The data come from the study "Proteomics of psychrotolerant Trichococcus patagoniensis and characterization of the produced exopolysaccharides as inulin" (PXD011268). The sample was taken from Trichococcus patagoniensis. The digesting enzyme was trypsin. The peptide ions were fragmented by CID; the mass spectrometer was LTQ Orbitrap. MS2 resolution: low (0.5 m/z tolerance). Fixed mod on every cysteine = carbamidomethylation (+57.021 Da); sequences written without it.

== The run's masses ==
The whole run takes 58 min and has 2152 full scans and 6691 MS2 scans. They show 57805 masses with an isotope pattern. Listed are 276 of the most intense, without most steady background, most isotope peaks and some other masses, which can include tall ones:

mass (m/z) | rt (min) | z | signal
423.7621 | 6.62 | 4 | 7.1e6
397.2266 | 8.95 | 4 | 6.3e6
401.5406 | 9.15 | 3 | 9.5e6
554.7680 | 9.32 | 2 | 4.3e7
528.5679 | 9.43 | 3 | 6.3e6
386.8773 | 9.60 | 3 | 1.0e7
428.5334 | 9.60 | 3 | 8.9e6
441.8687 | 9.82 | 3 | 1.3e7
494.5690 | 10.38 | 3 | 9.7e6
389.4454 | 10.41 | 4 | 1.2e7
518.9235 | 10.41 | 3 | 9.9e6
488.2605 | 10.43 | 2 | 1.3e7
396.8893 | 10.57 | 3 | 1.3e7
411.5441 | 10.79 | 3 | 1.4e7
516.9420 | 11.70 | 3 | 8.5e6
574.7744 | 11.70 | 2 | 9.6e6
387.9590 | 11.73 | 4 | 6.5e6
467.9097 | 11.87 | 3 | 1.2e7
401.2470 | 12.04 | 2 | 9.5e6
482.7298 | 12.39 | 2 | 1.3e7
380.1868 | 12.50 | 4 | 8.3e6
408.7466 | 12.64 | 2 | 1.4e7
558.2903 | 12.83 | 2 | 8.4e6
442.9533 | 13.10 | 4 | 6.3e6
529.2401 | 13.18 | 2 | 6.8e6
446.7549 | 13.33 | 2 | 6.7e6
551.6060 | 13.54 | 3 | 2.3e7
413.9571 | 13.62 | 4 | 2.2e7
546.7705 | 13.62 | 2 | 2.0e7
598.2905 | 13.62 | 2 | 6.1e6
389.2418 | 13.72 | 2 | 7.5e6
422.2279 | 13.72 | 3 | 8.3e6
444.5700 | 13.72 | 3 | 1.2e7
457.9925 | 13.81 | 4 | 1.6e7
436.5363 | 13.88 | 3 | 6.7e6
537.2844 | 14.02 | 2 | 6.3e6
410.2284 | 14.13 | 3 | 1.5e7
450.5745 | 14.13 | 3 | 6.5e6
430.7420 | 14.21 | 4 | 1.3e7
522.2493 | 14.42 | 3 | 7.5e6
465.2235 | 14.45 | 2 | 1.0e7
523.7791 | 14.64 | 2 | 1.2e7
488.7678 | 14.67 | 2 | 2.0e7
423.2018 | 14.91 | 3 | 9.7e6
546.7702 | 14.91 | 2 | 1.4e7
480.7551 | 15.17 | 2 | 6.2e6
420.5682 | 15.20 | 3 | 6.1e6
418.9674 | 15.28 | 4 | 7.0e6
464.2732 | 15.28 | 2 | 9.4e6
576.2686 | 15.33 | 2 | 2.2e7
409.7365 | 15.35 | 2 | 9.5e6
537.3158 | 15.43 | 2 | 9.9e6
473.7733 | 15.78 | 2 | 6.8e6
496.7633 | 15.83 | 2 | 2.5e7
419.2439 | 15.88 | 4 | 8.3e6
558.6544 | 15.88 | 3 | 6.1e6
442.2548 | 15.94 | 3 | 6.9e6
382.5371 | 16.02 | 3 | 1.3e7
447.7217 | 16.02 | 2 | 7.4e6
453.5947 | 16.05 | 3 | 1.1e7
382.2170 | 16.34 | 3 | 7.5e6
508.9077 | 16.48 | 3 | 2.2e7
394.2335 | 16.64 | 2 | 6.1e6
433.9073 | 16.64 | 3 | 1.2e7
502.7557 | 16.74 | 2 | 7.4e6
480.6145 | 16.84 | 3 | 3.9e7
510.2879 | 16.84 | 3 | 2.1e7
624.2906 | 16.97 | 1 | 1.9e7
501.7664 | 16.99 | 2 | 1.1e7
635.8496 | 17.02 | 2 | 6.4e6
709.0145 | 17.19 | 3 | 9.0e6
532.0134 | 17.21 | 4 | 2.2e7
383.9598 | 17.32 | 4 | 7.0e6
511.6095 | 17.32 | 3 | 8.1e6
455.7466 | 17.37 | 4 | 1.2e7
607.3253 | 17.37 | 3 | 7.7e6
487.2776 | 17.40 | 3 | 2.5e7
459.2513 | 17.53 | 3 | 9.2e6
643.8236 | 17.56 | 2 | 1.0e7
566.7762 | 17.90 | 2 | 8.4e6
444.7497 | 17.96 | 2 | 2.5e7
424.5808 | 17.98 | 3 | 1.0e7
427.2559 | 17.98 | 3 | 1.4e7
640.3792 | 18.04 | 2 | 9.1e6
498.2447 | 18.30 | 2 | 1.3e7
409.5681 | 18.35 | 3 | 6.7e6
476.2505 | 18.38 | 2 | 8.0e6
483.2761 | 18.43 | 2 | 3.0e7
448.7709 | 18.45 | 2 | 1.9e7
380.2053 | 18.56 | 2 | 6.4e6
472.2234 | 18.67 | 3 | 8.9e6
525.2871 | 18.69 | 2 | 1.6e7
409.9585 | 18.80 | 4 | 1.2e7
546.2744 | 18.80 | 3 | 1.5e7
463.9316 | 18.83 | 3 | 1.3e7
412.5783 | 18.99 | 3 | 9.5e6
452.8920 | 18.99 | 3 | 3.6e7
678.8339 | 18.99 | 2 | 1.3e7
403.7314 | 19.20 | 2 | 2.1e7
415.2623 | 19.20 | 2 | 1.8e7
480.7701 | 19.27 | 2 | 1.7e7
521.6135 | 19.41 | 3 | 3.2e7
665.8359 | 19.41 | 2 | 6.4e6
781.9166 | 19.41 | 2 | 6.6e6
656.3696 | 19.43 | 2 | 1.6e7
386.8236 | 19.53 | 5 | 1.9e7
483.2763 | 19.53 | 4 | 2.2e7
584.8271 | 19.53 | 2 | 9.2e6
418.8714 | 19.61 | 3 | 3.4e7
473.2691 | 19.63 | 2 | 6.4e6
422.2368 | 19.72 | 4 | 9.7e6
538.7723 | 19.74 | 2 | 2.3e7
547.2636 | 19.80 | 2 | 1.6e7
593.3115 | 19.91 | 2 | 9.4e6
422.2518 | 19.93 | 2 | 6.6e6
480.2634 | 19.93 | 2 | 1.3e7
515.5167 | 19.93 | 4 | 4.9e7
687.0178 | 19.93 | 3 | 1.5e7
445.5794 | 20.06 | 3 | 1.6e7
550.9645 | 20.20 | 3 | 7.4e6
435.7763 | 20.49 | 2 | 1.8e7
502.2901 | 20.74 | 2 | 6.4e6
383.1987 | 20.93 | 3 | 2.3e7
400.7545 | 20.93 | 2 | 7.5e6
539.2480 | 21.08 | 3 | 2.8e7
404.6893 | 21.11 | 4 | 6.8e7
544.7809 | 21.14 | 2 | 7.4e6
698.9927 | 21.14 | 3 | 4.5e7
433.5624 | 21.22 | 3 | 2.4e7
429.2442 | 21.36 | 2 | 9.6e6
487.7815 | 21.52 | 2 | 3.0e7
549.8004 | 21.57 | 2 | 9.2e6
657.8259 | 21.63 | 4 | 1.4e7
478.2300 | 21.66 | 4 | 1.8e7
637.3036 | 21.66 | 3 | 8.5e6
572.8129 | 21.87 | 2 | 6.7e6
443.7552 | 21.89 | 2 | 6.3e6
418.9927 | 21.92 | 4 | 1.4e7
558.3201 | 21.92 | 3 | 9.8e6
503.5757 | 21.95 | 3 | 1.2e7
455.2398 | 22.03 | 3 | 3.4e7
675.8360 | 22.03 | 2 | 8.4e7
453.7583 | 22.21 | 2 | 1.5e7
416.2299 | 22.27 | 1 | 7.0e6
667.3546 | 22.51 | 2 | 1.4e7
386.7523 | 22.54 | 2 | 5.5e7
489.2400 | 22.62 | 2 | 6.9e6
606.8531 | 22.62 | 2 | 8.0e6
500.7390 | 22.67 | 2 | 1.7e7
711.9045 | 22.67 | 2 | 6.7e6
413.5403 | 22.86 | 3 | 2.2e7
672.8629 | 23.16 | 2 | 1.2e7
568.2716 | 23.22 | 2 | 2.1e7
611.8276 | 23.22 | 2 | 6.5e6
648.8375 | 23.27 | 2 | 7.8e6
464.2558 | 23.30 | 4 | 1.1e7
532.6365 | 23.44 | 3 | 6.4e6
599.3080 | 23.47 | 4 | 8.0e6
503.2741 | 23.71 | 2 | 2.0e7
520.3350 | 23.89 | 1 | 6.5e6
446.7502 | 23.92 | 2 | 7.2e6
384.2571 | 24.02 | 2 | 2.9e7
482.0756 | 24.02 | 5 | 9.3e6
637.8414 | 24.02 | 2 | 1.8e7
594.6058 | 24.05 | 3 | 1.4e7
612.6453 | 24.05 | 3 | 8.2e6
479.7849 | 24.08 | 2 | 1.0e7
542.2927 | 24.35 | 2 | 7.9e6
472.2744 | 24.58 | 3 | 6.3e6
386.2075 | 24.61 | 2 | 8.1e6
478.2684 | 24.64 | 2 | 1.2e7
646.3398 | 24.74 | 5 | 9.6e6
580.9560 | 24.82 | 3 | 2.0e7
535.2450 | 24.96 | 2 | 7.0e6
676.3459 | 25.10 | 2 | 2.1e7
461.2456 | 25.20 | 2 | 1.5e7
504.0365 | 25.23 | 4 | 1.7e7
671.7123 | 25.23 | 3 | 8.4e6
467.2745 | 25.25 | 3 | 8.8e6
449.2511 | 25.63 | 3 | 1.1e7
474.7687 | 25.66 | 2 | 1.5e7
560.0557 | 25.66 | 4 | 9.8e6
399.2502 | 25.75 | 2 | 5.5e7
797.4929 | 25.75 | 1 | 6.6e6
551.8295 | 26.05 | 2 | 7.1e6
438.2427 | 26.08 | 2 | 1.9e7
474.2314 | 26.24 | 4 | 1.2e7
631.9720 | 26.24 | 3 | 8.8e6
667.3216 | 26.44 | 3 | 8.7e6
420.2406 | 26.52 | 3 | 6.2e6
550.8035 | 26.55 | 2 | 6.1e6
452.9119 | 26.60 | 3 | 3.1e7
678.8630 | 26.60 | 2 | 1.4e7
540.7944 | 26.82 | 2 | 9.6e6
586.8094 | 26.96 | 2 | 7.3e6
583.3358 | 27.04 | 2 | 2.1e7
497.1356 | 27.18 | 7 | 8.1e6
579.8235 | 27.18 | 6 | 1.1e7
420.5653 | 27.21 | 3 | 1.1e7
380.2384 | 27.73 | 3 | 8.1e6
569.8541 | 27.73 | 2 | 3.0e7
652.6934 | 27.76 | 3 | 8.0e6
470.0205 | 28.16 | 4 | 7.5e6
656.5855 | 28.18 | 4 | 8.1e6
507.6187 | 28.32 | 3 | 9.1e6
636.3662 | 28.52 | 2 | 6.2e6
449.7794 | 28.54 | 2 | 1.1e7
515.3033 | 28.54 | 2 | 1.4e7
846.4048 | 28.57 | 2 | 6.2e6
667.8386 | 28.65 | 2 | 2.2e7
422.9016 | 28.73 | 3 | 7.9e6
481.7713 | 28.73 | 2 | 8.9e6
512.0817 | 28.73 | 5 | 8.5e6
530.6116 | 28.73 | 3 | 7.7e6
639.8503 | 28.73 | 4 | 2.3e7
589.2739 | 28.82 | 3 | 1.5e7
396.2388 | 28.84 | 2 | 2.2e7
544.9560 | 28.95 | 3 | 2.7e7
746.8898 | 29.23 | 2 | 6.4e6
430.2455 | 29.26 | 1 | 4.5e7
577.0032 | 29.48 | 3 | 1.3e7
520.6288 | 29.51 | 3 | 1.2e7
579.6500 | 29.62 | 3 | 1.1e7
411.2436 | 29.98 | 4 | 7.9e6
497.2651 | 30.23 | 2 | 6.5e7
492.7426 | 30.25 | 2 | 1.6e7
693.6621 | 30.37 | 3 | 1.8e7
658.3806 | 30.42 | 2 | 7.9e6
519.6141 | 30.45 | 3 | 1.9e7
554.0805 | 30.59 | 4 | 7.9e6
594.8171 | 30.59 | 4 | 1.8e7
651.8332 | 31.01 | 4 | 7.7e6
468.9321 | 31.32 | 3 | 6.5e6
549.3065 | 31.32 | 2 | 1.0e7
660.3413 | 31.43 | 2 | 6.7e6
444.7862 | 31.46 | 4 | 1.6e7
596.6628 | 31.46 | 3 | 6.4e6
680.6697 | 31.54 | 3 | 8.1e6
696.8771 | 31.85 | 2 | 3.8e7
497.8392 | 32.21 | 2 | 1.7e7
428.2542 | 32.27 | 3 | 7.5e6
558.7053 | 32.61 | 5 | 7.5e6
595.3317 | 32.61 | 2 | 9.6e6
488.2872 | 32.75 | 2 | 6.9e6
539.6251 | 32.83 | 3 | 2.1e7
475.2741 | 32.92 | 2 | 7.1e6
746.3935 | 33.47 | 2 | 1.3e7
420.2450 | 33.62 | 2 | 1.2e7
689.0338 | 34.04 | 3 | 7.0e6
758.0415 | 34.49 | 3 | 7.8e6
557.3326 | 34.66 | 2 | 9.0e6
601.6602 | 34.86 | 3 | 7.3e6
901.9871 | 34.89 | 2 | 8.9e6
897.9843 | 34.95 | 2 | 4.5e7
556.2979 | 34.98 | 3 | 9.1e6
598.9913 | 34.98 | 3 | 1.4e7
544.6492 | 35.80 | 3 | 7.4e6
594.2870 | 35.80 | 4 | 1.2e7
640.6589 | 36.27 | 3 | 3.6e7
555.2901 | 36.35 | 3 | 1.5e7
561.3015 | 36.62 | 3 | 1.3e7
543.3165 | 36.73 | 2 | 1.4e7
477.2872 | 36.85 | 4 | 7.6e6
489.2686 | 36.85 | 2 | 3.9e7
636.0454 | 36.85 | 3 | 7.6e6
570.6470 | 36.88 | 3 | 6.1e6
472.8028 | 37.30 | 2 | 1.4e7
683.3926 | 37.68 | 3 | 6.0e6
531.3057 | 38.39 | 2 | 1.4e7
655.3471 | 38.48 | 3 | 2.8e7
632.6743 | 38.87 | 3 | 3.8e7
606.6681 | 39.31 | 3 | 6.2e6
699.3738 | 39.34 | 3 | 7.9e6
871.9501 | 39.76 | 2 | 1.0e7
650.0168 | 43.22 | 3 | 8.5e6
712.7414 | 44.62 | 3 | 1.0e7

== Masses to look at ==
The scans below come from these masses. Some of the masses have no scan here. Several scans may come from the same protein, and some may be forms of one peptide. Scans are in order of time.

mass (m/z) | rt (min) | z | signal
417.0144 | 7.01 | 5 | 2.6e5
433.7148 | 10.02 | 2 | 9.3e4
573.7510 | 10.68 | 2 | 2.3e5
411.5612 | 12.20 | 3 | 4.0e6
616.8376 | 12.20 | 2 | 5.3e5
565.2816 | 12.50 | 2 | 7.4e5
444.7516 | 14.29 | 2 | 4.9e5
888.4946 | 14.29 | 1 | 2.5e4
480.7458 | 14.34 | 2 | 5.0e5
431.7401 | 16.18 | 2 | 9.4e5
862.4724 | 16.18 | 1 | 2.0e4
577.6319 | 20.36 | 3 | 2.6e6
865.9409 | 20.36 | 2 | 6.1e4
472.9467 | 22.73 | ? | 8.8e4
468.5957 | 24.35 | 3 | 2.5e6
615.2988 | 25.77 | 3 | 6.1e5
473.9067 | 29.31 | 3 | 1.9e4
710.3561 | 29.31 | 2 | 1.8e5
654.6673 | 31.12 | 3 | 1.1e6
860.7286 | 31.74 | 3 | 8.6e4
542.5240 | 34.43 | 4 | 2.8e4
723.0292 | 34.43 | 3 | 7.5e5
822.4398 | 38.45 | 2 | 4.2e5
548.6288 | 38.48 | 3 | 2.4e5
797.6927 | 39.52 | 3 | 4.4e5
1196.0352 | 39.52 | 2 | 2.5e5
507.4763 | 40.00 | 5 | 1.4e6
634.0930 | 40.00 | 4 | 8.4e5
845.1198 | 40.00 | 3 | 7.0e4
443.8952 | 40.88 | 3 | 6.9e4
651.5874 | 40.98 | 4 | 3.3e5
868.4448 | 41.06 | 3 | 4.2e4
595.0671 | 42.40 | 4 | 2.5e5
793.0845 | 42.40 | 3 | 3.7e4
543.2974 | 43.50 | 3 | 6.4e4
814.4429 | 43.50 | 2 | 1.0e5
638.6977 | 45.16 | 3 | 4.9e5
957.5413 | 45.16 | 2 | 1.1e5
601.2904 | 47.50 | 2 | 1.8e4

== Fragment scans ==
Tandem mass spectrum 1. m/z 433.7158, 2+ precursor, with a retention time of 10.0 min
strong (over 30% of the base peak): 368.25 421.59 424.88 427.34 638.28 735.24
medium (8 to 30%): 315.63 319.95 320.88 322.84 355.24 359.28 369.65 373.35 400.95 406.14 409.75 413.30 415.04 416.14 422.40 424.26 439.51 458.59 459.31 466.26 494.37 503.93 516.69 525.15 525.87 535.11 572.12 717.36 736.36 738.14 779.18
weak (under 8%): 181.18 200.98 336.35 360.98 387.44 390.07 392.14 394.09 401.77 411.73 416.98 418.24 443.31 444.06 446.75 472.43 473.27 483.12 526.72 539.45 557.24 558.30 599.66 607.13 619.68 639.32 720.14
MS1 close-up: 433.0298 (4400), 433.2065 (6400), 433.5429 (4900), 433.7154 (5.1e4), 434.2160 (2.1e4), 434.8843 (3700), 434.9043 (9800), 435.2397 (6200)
Sequence: MPGDRYK
Match probability: 50%
Lower-ranked matches: other (50%)
Matched peaks: y3 466.26, y5 638.28, y6 735.24, y6++ 368.25, b4 400.95, b5 557.24, b6 720.14, a2 200.98, parent-H2O++ 424.88, b4 isotope 401.77, y5 isotope 639.32, y6 isotope 736.36

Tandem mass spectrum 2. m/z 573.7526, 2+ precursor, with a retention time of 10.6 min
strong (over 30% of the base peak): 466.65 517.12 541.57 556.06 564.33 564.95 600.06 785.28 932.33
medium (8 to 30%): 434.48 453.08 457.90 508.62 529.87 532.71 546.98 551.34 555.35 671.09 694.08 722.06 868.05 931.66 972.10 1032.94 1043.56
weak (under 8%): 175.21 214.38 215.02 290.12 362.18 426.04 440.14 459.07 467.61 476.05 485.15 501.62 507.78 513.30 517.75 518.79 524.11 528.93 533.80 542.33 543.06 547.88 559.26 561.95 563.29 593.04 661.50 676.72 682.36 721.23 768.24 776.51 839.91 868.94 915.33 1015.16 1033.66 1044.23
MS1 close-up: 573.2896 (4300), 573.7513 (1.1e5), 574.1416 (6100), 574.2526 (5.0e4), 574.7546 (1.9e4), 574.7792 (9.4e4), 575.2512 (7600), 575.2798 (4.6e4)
Sequence: ITM[Oxidation]NAM[Oxidation]YDR
Match probability: 99%
Matched peaks: y2 290.12, y3 453.08, y4 600.06, y5 671.09, y6 785.28, y7 932.33, y7++ 466.65, y8 1032.94, y8++ 517.12, b2 215.02, b3 362.18, b4 476.05, b5 546.98, b6 694.08, b8 972.10, y8-H2O 1015.16, b5-H2O 528.93, b4-H2O or y7-H2O++ 457.90, parent-H2O++ 564.95, b5 isotope 547.88

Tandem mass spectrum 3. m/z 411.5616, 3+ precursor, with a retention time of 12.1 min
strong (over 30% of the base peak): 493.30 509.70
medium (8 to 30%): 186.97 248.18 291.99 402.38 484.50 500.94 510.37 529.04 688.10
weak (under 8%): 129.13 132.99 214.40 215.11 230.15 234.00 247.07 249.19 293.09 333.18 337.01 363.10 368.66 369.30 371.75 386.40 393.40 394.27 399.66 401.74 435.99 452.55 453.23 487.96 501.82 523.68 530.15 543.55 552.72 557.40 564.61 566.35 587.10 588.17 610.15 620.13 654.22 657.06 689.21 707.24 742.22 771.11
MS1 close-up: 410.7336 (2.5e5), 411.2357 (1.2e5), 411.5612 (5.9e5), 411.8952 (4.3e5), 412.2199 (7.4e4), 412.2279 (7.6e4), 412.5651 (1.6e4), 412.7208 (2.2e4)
Sequence: TLNHLYKDTK
Match probability: 99%
Matched peaks: y2 248.18, y8++ 509.70, y9++ 566.35, b2 215.11, b7++ 435.99, b8++ 493.30, y1-H2O 129.13, y2-H2O 230.15, y8-H2O++ 500.94, b8-H2O++ 484.50, a2 186.97

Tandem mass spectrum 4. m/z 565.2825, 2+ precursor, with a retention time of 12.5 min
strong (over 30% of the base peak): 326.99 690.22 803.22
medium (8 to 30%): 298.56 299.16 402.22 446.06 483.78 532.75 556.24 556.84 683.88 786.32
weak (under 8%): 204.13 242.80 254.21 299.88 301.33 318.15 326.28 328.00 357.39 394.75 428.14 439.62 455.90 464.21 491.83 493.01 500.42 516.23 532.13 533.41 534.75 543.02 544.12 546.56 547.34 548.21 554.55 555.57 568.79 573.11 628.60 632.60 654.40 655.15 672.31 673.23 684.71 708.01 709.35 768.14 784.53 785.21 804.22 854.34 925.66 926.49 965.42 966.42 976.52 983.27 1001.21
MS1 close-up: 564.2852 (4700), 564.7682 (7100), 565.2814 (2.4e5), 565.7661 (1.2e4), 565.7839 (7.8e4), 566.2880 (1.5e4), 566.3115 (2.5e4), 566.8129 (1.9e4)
Sequence: YYIEDKNGK
Match probability: 99%
Matched peaks: y3 318.15, y4 446.06, y6 690.22, y7 803.22, y7++ 402.22, y8++ 483.78, b2 326.99, b5 683.88, b8 983.27, y5-H2O 543.02, y6-H2O 672.31, y7-H2O 785.21, y7-NH3 786.32, a2 299.16, parent-H2O++ 556.24, b5 isotope 684.71, y7 isotope 804.22

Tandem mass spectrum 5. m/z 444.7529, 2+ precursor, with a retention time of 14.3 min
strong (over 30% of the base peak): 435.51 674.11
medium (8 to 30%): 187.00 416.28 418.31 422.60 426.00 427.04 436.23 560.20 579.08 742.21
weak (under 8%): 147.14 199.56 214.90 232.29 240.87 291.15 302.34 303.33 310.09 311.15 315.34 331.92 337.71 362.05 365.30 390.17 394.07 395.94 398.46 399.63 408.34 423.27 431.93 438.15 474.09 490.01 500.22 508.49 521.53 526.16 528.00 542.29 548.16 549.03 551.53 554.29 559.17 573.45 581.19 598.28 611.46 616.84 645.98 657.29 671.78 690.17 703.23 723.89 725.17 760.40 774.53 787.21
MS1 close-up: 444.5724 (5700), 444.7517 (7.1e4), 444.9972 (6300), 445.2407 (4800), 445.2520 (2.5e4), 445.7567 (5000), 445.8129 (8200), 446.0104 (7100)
Sequence: TLNHLYK
Match probability: 99%
Matched peaks: y2 310.09, y4 560.20, y5 674.11, y6 787.21, b2 214.90, b5 579.08, b6 742.21, b6-NH3 725.17, a2 187.00, parent-H2O++ 435.51

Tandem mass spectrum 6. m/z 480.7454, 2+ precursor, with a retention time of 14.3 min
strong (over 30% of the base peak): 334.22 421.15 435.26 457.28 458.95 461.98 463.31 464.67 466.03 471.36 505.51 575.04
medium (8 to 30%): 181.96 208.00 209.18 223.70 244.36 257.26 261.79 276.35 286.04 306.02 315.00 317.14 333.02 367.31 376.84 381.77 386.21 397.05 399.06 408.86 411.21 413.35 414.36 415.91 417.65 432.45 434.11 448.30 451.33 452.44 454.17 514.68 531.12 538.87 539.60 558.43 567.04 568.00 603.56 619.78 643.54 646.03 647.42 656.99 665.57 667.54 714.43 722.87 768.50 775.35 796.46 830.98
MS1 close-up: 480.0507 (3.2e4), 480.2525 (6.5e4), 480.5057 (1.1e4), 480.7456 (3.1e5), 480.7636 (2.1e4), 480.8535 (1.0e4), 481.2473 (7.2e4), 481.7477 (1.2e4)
Sequence: unidentified

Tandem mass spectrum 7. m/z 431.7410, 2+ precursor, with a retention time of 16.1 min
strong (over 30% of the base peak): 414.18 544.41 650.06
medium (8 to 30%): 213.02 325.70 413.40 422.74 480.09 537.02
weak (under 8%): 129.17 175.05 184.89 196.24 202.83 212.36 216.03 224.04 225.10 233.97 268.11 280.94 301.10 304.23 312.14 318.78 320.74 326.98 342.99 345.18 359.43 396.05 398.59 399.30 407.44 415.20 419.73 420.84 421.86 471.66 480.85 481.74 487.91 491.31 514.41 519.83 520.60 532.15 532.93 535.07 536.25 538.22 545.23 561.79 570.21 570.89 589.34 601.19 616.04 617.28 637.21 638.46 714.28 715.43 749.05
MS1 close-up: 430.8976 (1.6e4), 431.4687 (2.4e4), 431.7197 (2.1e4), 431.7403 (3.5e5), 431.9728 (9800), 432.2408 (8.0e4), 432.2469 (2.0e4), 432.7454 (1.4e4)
Sequence: LVIGGM[Oxidation]EK
Match probability: 98%
Matched peaks: y4 480.09, y5 537.02, y6 650.06, y6++ 325.70, b2 213.02, parent-H2O++ 422.74, y5 isotope 538.22

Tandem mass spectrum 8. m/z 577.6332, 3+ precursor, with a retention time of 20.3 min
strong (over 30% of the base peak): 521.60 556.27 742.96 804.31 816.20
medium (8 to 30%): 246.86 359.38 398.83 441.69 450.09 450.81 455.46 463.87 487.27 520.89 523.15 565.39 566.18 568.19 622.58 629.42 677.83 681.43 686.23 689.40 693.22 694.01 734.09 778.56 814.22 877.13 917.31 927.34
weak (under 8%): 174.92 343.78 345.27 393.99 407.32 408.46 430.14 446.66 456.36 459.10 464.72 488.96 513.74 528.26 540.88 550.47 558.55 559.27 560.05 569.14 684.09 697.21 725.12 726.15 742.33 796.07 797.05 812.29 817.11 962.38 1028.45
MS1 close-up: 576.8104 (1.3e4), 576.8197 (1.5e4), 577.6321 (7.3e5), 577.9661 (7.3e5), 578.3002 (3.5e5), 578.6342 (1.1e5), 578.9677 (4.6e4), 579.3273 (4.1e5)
Sequence: VM[Oxidation]VKPDQLDDSQAIR
Match probability: 99%
Matched peaks: y1 174.92, y3 359.38, y4 487.27, y6 689.40, y6++ 345.27, y7 804.31, y8 917.31, y8++ 459.10, y9++ 523.15, y11++ 629.42, y12++ 693.22, y13++ 742.96, y14++ 816.20, b2 246.86, b6 686.23, b6++ 343.78, b7 814.22, b8 927.34, b9++ 521.60, b11++ 622.58, y5-H2O 556.27, y9-NH3 1028.45, b7-H2O++ 398.83, b8-H2O++ 455.46, b12-H2O++ 677.83

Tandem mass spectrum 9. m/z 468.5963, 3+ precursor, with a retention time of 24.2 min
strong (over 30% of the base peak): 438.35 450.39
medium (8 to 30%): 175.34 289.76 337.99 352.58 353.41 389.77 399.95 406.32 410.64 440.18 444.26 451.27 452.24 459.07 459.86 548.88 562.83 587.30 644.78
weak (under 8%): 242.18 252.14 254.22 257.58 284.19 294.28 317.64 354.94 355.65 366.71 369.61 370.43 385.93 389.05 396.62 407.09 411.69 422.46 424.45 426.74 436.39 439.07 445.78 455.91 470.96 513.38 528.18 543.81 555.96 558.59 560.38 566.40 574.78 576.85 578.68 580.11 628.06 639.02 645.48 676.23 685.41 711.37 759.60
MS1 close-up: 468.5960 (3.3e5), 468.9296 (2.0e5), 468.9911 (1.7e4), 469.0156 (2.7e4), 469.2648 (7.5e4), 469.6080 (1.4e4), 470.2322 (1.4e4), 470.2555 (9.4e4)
Sequence: no confident match

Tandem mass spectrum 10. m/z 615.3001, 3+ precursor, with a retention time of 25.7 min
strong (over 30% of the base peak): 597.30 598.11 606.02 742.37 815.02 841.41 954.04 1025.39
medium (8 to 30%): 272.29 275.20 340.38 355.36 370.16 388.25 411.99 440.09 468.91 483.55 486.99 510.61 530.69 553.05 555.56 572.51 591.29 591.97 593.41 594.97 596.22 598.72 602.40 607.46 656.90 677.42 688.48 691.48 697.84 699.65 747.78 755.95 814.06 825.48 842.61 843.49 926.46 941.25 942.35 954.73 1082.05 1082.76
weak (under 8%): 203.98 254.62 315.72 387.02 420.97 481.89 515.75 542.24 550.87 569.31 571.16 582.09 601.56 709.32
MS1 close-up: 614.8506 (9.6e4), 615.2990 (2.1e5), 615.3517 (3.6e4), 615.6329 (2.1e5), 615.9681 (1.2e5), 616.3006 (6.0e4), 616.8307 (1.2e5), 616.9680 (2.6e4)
Sequence: not identified

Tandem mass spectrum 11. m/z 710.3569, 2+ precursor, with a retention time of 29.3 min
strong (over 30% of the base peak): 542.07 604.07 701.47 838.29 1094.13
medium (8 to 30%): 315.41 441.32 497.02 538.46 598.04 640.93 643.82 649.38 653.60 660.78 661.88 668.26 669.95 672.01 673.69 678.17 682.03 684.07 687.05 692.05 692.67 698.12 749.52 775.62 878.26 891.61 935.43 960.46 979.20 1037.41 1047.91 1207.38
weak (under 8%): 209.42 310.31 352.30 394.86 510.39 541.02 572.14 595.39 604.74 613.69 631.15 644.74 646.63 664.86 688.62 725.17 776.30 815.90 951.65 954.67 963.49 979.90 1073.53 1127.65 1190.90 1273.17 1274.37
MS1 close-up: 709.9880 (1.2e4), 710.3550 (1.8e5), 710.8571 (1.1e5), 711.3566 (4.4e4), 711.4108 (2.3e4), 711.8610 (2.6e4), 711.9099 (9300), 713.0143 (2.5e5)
Sequence: VLIGGGM[Oxidation]AYTFM[Oxidation]K
Match probability: 99%
Matched peaks: y4 542.07, y6 776.30, y9 1037.41, y10 1094.13, y11 1207.38, y11++ 604.07, y12++ 660.78, b6 497.02, b9 878.26, b10 979.20, parent-H2O++ 701.47

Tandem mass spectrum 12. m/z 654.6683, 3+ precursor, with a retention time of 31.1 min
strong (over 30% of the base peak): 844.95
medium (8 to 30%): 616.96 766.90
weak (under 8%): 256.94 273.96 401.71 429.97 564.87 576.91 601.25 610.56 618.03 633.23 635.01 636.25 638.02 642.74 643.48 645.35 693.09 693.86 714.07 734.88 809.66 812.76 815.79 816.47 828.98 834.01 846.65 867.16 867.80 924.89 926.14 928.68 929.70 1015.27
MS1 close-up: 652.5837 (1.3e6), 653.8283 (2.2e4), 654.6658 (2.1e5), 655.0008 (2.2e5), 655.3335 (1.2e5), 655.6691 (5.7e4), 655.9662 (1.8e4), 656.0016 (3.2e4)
Sequence: LCGVM[Oxidation]AGELGEDINLAKR
Match probability: 99%
Matched peaks: y9 1015.27, y13++ 693.09, y14++ 766.90, y15++ 816.47, y16++ 844.95, y17++ 924.89, y17+++ 616.96, b2 273.96, b8 834.01

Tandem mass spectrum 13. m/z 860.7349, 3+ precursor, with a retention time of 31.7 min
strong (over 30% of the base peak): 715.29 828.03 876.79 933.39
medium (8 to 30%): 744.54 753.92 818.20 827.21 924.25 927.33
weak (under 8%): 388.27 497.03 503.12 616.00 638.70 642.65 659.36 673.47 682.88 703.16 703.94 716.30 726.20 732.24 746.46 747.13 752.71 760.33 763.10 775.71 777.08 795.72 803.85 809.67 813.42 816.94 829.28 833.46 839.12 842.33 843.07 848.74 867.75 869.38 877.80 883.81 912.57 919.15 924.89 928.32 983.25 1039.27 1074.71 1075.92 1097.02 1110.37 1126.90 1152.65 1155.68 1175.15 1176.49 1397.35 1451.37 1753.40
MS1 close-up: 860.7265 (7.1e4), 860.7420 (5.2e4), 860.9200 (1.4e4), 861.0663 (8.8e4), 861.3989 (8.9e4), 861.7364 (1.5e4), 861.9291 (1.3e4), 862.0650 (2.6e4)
Sequence: GAAKHEADM[Oxidation]EGYETFVIPDDVGGR
Match probability: 90%
Matched peaks: y5 503.12, y7 715.29, y20++ 1126.90, b12++ 638.70, b13++ 703.16, b16++ 876.79, b17++ 933.39, b20++ 1097.02, b22++ 1175.15, b14-H2O++ 744.54, b16-H2O++ 867.75, b17-H2O++ 924.25, b14++ or y14-H2O++ 753.92, b15++ or y15++ 827.21, y9 or b9 927.33, y7 isotope 716.30

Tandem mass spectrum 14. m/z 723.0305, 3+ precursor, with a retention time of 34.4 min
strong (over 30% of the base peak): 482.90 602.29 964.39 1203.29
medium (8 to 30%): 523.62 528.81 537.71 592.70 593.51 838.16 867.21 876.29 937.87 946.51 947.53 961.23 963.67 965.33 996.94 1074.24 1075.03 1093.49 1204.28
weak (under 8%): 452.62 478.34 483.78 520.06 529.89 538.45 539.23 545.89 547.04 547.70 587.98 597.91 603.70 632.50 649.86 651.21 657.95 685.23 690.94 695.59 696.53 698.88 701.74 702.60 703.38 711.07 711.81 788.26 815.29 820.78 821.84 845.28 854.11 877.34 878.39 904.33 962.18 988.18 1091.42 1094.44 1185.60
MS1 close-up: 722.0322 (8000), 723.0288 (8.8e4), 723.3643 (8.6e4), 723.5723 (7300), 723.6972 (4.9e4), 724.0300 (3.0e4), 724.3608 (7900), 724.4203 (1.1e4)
Sequence: M[Oxidation]QTLREEGIEPFQNGFVR
Match probability: 99%
Matched peaks: y7 867.21, y8 964.39, y8++ 482.90, y9 1093.49, y10++ 603.70, y16++ 946.51, b7 904.33, b8 961.23, b9 1074.24, b9++ 537.71, b10 1203.29, b10++ 602.29, b13++ 788.26, b14++ 845.28, b17++ 996.94, b9-H2O++ 528.81, a7 876.29, b8 isotope 962.18, y8 isotope 965.33, y9 isotope 1094.44, b10 isotope 1204.28

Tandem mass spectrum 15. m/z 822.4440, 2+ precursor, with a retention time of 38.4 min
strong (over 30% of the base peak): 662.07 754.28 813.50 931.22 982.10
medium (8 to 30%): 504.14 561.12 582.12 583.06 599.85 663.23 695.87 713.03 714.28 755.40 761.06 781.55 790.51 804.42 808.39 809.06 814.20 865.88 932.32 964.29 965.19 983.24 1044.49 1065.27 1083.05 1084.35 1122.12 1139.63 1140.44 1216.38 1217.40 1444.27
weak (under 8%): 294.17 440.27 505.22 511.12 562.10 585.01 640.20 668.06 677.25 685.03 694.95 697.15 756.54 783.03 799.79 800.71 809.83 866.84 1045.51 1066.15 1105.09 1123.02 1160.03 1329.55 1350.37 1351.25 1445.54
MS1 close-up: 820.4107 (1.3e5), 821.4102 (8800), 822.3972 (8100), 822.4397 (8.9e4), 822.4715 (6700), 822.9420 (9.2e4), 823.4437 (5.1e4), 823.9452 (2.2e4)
Sequence: QADLGDIIGVTGPIM[Oxidation]K
Match probability: 99%
Matched peaks: y4 504.14, y5 561.12, y6 662.07, y7 761.06, y9 931.22, y10 1044.49, y12 1216.38, y13 1329.55, y14 1444.27, b7 713.03, b10 982.10, b12 1140.44, b14 1350.37, b6-H2O 582.12, b6-NH3 583.06, b7-H2O 694.95, b7-NH3 695.87, b8-NH3 809.06, b10-H2O 964.29, b11-H2O 1065.27, a7 685.03, b6 or y12-H2O++ 599.85, parent-H2O++ 813.50, y4 isotope 505.22, y5 isotope 562.10, y6 isotope 663.23, y9 isotope 932.32, b10 isotope 983.24, y10 isotope 1045.51, y12 isotope 1217.40

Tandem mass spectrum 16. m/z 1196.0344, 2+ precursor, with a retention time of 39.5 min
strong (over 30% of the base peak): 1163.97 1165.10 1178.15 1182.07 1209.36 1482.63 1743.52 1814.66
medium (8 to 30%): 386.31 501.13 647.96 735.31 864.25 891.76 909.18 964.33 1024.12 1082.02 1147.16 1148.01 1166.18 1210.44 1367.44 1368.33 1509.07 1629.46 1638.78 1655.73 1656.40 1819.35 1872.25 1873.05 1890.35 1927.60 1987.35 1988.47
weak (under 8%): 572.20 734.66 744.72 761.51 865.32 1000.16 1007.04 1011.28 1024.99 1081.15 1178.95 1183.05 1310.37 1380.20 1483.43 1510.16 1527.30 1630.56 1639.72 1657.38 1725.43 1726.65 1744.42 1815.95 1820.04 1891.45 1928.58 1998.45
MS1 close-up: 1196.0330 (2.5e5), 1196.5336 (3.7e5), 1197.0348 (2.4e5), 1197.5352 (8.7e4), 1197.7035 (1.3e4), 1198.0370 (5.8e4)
Sequence: NDYALANFDGTPTFEYADPNR
Match probability: 99%
Matched peaks: y4 501.13, y5 572.20, y6 735.31, y7 864.25, y8 1011.28, y10 1209.36, y11 1310.37, y12 1367.44, y13 1482.63, y14 1629.46, y15 1743.52, y16 1814.66, y17 1927.60, y17++ 964.33, b6 647.96, b8 909.18, b9 1024.12, b10 1081.15, b11 1182.07, b13 1380.20, b14 1527.30, b15 1656.40, b16 1819.35, y15-H2O 1725.43, y15-NH3 1726.65, b9-NH3 1007.04, y7 isotope 865.32, b9 isotope 1024.99, b11 isotope 1183.05, y10 isotope 1210.44, y12 isotope 1368.33, y13 isotope 1483.43, y14 isotope 1630.56, b15 isotope 1657.38, y15 isotope 1744.42, y17 isotope 1928.58

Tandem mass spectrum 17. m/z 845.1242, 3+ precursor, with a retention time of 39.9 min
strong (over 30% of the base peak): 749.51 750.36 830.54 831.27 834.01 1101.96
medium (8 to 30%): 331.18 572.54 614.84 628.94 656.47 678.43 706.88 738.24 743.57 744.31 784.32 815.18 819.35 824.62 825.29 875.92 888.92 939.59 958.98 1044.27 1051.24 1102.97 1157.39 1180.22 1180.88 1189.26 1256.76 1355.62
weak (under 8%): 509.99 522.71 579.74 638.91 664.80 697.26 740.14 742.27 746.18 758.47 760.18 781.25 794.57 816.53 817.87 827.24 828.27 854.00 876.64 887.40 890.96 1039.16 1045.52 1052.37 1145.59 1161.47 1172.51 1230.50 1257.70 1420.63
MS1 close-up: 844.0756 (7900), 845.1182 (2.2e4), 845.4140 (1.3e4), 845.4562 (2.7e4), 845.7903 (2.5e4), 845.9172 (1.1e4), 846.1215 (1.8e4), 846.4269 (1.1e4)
Sequence: TGEKPRDFLIVVCNFTPVERR
Match probability: 99%
Matched peaks: y2 331.18, y5 656.47, y8++ 509.99, y14++ 875.92, y17+++ 706.88, b7 784.32, b9 1044.27, b9++ 522.71, b10 1157.39, b11 1256.76, b11++ 628.94, b12 1355.62, b12++ 678.43, b13++ 758.47, b14++ 815.18, b15++ 888.92, b16++ 939.59, b19++ 1101.96, b20++ 1180.22, y7-NH3 887.40, y9-NH3 1161.47, y18+++ or b13-H2O++ 749.51, b11 isotope 1257.70

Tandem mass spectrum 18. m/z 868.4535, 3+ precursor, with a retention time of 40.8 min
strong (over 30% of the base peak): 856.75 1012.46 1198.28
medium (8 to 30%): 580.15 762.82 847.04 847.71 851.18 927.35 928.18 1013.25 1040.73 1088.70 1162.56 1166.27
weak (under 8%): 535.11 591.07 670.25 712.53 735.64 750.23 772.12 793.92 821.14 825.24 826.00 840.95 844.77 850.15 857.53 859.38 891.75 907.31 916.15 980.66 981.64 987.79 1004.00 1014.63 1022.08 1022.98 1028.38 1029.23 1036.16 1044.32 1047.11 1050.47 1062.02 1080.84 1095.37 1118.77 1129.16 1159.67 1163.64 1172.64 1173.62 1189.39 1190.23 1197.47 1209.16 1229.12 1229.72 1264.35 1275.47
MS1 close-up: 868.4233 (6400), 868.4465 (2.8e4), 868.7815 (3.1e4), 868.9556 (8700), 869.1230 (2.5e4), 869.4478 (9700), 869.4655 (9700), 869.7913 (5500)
Sequence: AHASNVGIASNLESAAGFLM[Oxidation]EKEIK
Match probability: 99%
Matched peaks: y17++ 927.35, y19++ 1012.46, y20++ 1062.02, y22++ 1162.56, y23++ 1198.28, b6 580.15, b24++ 1229.12

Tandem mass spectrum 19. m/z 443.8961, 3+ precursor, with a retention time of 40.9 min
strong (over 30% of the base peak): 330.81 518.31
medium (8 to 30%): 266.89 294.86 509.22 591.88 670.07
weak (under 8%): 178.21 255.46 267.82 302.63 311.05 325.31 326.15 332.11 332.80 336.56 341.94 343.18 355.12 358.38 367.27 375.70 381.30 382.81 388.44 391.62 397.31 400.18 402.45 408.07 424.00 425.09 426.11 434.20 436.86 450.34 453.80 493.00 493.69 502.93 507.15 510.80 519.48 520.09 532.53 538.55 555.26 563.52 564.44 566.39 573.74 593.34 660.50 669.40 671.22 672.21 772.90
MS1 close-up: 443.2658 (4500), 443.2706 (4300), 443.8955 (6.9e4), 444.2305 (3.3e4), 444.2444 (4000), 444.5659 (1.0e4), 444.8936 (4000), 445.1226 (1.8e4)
Sequence: FFEMDPLFRK
Match probability: 99%
Matched peaks: y5 660.50, y5++ 330.81, y7++ 453.80, y8++ 518.31, y9++ 591.88, b2 294.86, b3 424.00, b5 670.07, y8-H2O++ 509.22, a2 266.89, b5 isotope 671.22

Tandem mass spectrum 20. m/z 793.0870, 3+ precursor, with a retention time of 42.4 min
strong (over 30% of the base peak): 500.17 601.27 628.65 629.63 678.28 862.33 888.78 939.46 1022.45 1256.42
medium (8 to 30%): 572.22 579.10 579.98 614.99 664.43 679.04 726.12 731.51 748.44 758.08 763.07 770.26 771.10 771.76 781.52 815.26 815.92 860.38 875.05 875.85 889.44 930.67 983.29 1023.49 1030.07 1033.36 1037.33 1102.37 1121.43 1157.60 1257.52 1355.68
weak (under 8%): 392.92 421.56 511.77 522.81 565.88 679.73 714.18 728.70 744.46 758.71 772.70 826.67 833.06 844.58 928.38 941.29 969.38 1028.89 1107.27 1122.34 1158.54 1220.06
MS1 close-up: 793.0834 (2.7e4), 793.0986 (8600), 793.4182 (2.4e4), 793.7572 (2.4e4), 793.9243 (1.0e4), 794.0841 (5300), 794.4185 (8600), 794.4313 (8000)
Against scan 17, this peptide measures about 156.11 Da lighter. Recurring here: scan 17's b10, b11++, b12, b12++, b14++, b15++, b16++ and b19++. Shifted by that mass: scan 17's y5 to 500.17 (y4 here).
Sequence: TGEKPRDFLIVVCNFTPVER
Match probability: 99%
Matched peaks: y4 500.17, y5 601.27, y6 748.44, y7 862.33, y8 1022.45, y8++ 511.77, y9 1121.43, b9++ 522.81, b10 1157.60, b10++ 579.10, b11++ 628.65, b12 1355.68, b12++ 678.28, b14++ 815.26, b15++ 888.78, b16++ 939.46, b19++ 1102.37, y8 isotope 1023.49, y9 isotope 1122.34, b10 isotope 1158.54

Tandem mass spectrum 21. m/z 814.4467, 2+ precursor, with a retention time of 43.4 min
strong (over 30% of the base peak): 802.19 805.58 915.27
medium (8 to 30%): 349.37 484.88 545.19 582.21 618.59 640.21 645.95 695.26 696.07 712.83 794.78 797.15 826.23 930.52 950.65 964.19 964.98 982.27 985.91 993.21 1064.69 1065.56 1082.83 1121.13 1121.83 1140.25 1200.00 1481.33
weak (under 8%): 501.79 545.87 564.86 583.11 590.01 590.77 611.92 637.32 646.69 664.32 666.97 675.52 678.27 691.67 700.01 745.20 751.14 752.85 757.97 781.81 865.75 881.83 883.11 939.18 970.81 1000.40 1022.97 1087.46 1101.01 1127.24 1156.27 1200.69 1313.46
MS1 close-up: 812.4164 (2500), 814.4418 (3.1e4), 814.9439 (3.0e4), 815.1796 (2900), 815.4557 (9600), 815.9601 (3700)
Compared with scan 15, this peptide measures about 15.99 Da lighter. Recurring here: scan 15's b10 and b12. Moved by the same mass: that scan's y5 to 545.19, y6 to 645.95, y7 to 745.20, y9 to 915.27, y13 to 1313.46.
Sequence: QADLGDIIGVTGPIMK
Match probability: 99%
Matched peaks: y5 545.19, y6 645.95, y7 745.20, y8 802.19, y9 915.27, y13 1313.46, b5 484.88, b8 826.23, b9 883.11, b10 982.27, b12 1140.25, b15 1481.33, b6-H2O 582.21, b7-H2O 695.26, b7-NH3 696.07, b10-H2O 964.19, parent-H2O++ 805.58

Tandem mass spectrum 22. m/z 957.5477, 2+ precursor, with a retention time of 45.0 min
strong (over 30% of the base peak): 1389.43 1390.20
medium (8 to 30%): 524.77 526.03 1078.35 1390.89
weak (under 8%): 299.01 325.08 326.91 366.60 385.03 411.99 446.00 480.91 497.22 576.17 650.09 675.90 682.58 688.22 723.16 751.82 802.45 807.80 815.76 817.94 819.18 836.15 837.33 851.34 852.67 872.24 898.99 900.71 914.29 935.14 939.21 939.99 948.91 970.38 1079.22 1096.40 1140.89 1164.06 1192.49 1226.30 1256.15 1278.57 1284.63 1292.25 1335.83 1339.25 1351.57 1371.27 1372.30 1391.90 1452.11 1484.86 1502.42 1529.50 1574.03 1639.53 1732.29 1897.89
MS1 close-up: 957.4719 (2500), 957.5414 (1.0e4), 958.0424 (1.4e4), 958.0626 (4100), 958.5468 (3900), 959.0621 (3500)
Sequence: IVQALPTINYLIENNAK
Match probability: 99%
Matched peaks: y4 446.00, y9 1078.35, y12 1389.43, y13 1502.42, y13++ 751.82, y15++ 851.34, y16++ 900.71, b4 411.99, b8 836.15, b11 1226.30, a5 497.22, b8 isotope 837.33, y9 isotope 1079.22

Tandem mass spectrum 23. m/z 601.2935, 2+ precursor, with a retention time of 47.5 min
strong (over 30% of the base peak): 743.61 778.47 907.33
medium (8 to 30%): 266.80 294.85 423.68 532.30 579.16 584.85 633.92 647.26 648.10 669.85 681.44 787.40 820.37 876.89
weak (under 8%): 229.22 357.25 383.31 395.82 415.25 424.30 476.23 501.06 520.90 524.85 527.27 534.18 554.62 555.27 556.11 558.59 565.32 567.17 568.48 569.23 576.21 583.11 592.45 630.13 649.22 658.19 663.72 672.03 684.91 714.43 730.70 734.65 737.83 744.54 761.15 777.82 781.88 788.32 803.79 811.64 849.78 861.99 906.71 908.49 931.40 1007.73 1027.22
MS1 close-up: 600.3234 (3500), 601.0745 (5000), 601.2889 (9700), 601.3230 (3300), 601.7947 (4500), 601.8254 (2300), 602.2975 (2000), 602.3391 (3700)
Sequence: FFEMDPLFR
Match probability: 99%
Matched peaks: y4 532.30, y5 647.26, y6 778.47, y7 907.33, b2 294.85, b4 555.27, b8 1027.22, y4++ or a2 266.80, y5 isotope 648.10, y7 isotope 908.49

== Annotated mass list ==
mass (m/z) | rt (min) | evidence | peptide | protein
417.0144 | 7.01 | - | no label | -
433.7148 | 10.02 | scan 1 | MPGDRYK (uncertain) | glgB, if the peptide is right
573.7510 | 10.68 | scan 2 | ITM[Oxidation]NAM[Oxidation]YDR | 6-phospho-beta-glucosidase (A0A2T5INR2)
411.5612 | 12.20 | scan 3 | TLNHLYKDTK | glgB
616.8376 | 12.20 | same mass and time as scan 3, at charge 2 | TLNHLYKDTK | glgB
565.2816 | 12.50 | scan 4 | YYIEDKNGK | glgB
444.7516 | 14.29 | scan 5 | TLNHLYK | glgB
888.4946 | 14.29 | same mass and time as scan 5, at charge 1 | TLNHLYK | glgB
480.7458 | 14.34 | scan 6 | no label | -
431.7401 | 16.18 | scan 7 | LVIGGM[Oxidation]EK | lysS
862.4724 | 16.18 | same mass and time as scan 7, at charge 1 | LVIGGM[Oxidation]EK | lysS
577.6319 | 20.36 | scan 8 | VM[Oxidation]VKPDQLDDSQAIR | rny
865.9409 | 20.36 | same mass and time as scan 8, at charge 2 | VM[Oxidation]VKPDQLDDSQAIR | rny
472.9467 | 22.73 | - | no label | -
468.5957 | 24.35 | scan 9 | no label | -
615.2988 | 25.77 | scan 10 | no label | -
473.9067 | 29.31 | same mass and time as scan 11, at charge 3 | VLIGGGM[Oxidation]AYTFM[Oxidation]K | pgk
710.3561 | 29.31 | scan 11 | VLIGGGM[Oxidation]AYTFM[Oxidation]K | pgk
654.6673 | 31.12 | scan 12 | LCGVM[Oxidation]AGELGEDINLAKR | rny
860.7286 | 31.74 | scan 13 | GAAKHEADM[Oxidation]EGYETFVIPDDVGGR | pgi
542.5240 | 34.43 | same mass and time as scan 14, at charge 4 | M[Oxidation]QTLREEGIEPFQNGFVR | lysS
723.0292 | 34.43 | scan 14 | M[Oxidation]QTLREEGIEPFQNGFVR | lysS
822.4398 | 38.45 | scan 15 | QADLGDIIGVTGPIM[Oxidation]K | lysS
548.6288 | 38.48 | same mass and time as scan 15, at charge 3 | QADLGDIIGVTGPIM[Oxidation]K | lysS
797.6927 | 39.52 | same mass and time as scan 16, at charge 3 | NDYALANFDGTPTFEYADPNR | glgB
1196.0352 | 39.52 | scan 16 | NDYALANFDGTPTFEYADPNR | glgB
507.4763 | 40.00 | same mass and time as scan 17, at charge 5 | TGEKPRDFLIVVCNFTPVERR | glgB
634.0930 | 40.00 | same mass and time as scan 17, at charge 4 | TGEKPRDFLIVVCNFTPVERR | glgB
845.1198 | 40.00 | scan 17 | TGEKPRDFLIVVCNFTPVERR | glgB
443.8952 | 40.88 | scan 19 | FFEMDPLFRK | glgB
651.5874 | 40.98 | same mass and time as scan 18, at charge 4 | AHASNVGIASNLESAAGFLM[Oxidation]EKEIK | pgk
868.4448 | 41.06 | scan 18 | AHASNVGIASNLESAAGFLM[Oxidation]EKEIK | pgk
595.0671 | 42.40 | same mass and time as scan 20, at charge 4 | TGEKPRDFLIVVCNFTPVER | glgB
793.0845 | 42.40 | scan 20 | TGEKPRDFLIVVCNFTPVER | glgB
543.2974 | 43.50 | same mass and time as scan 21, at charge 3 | QADLGDIIGVTGPIMK | lysS
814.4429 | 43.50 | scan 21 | QADLGDIIGVTGPIMK | lysS
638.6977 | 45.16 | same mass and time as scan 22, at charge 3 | IVQALPTINYLIENNAK | pgk
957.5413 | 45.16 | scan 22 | IVQALPTINYLIENNAK | pgk
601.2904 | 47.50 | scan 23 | FFEMDPLFR | glgB

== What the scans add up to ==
- Scans 3, 4, 5, 16, 17, 19, 20 and 23: 8 peptides of 1,4-alpha-glucan branching enzyme GlgB (glgB, A0A2T5IN37). These scans cover residues 93-101, 250-270, 396-405, 507-516 and 546-566 of its 636 residues. Scan 1 may belong here too.
- Scans 7, 14, 15 and 21: 3 peptides of Lysine--tRNA ligase (lysS, A0A2T5IPC8). These scans cover residues 21-38, 111-126 and 243-250 of its 501 residues.
- Scans 8 and 12: 2 peptides of Ribonuclease Y (rny, A0A2T5ILG4). These scans cover residues 345-362 and 471-485 of its 519 residues.
- Scans 11, 18 and 22: 3 peptides of Phosphoglycerate kinase (pgk, A0A2T5IN96). These scans cover residues 37-53, 157-181 and 220-232 of its 396 residues.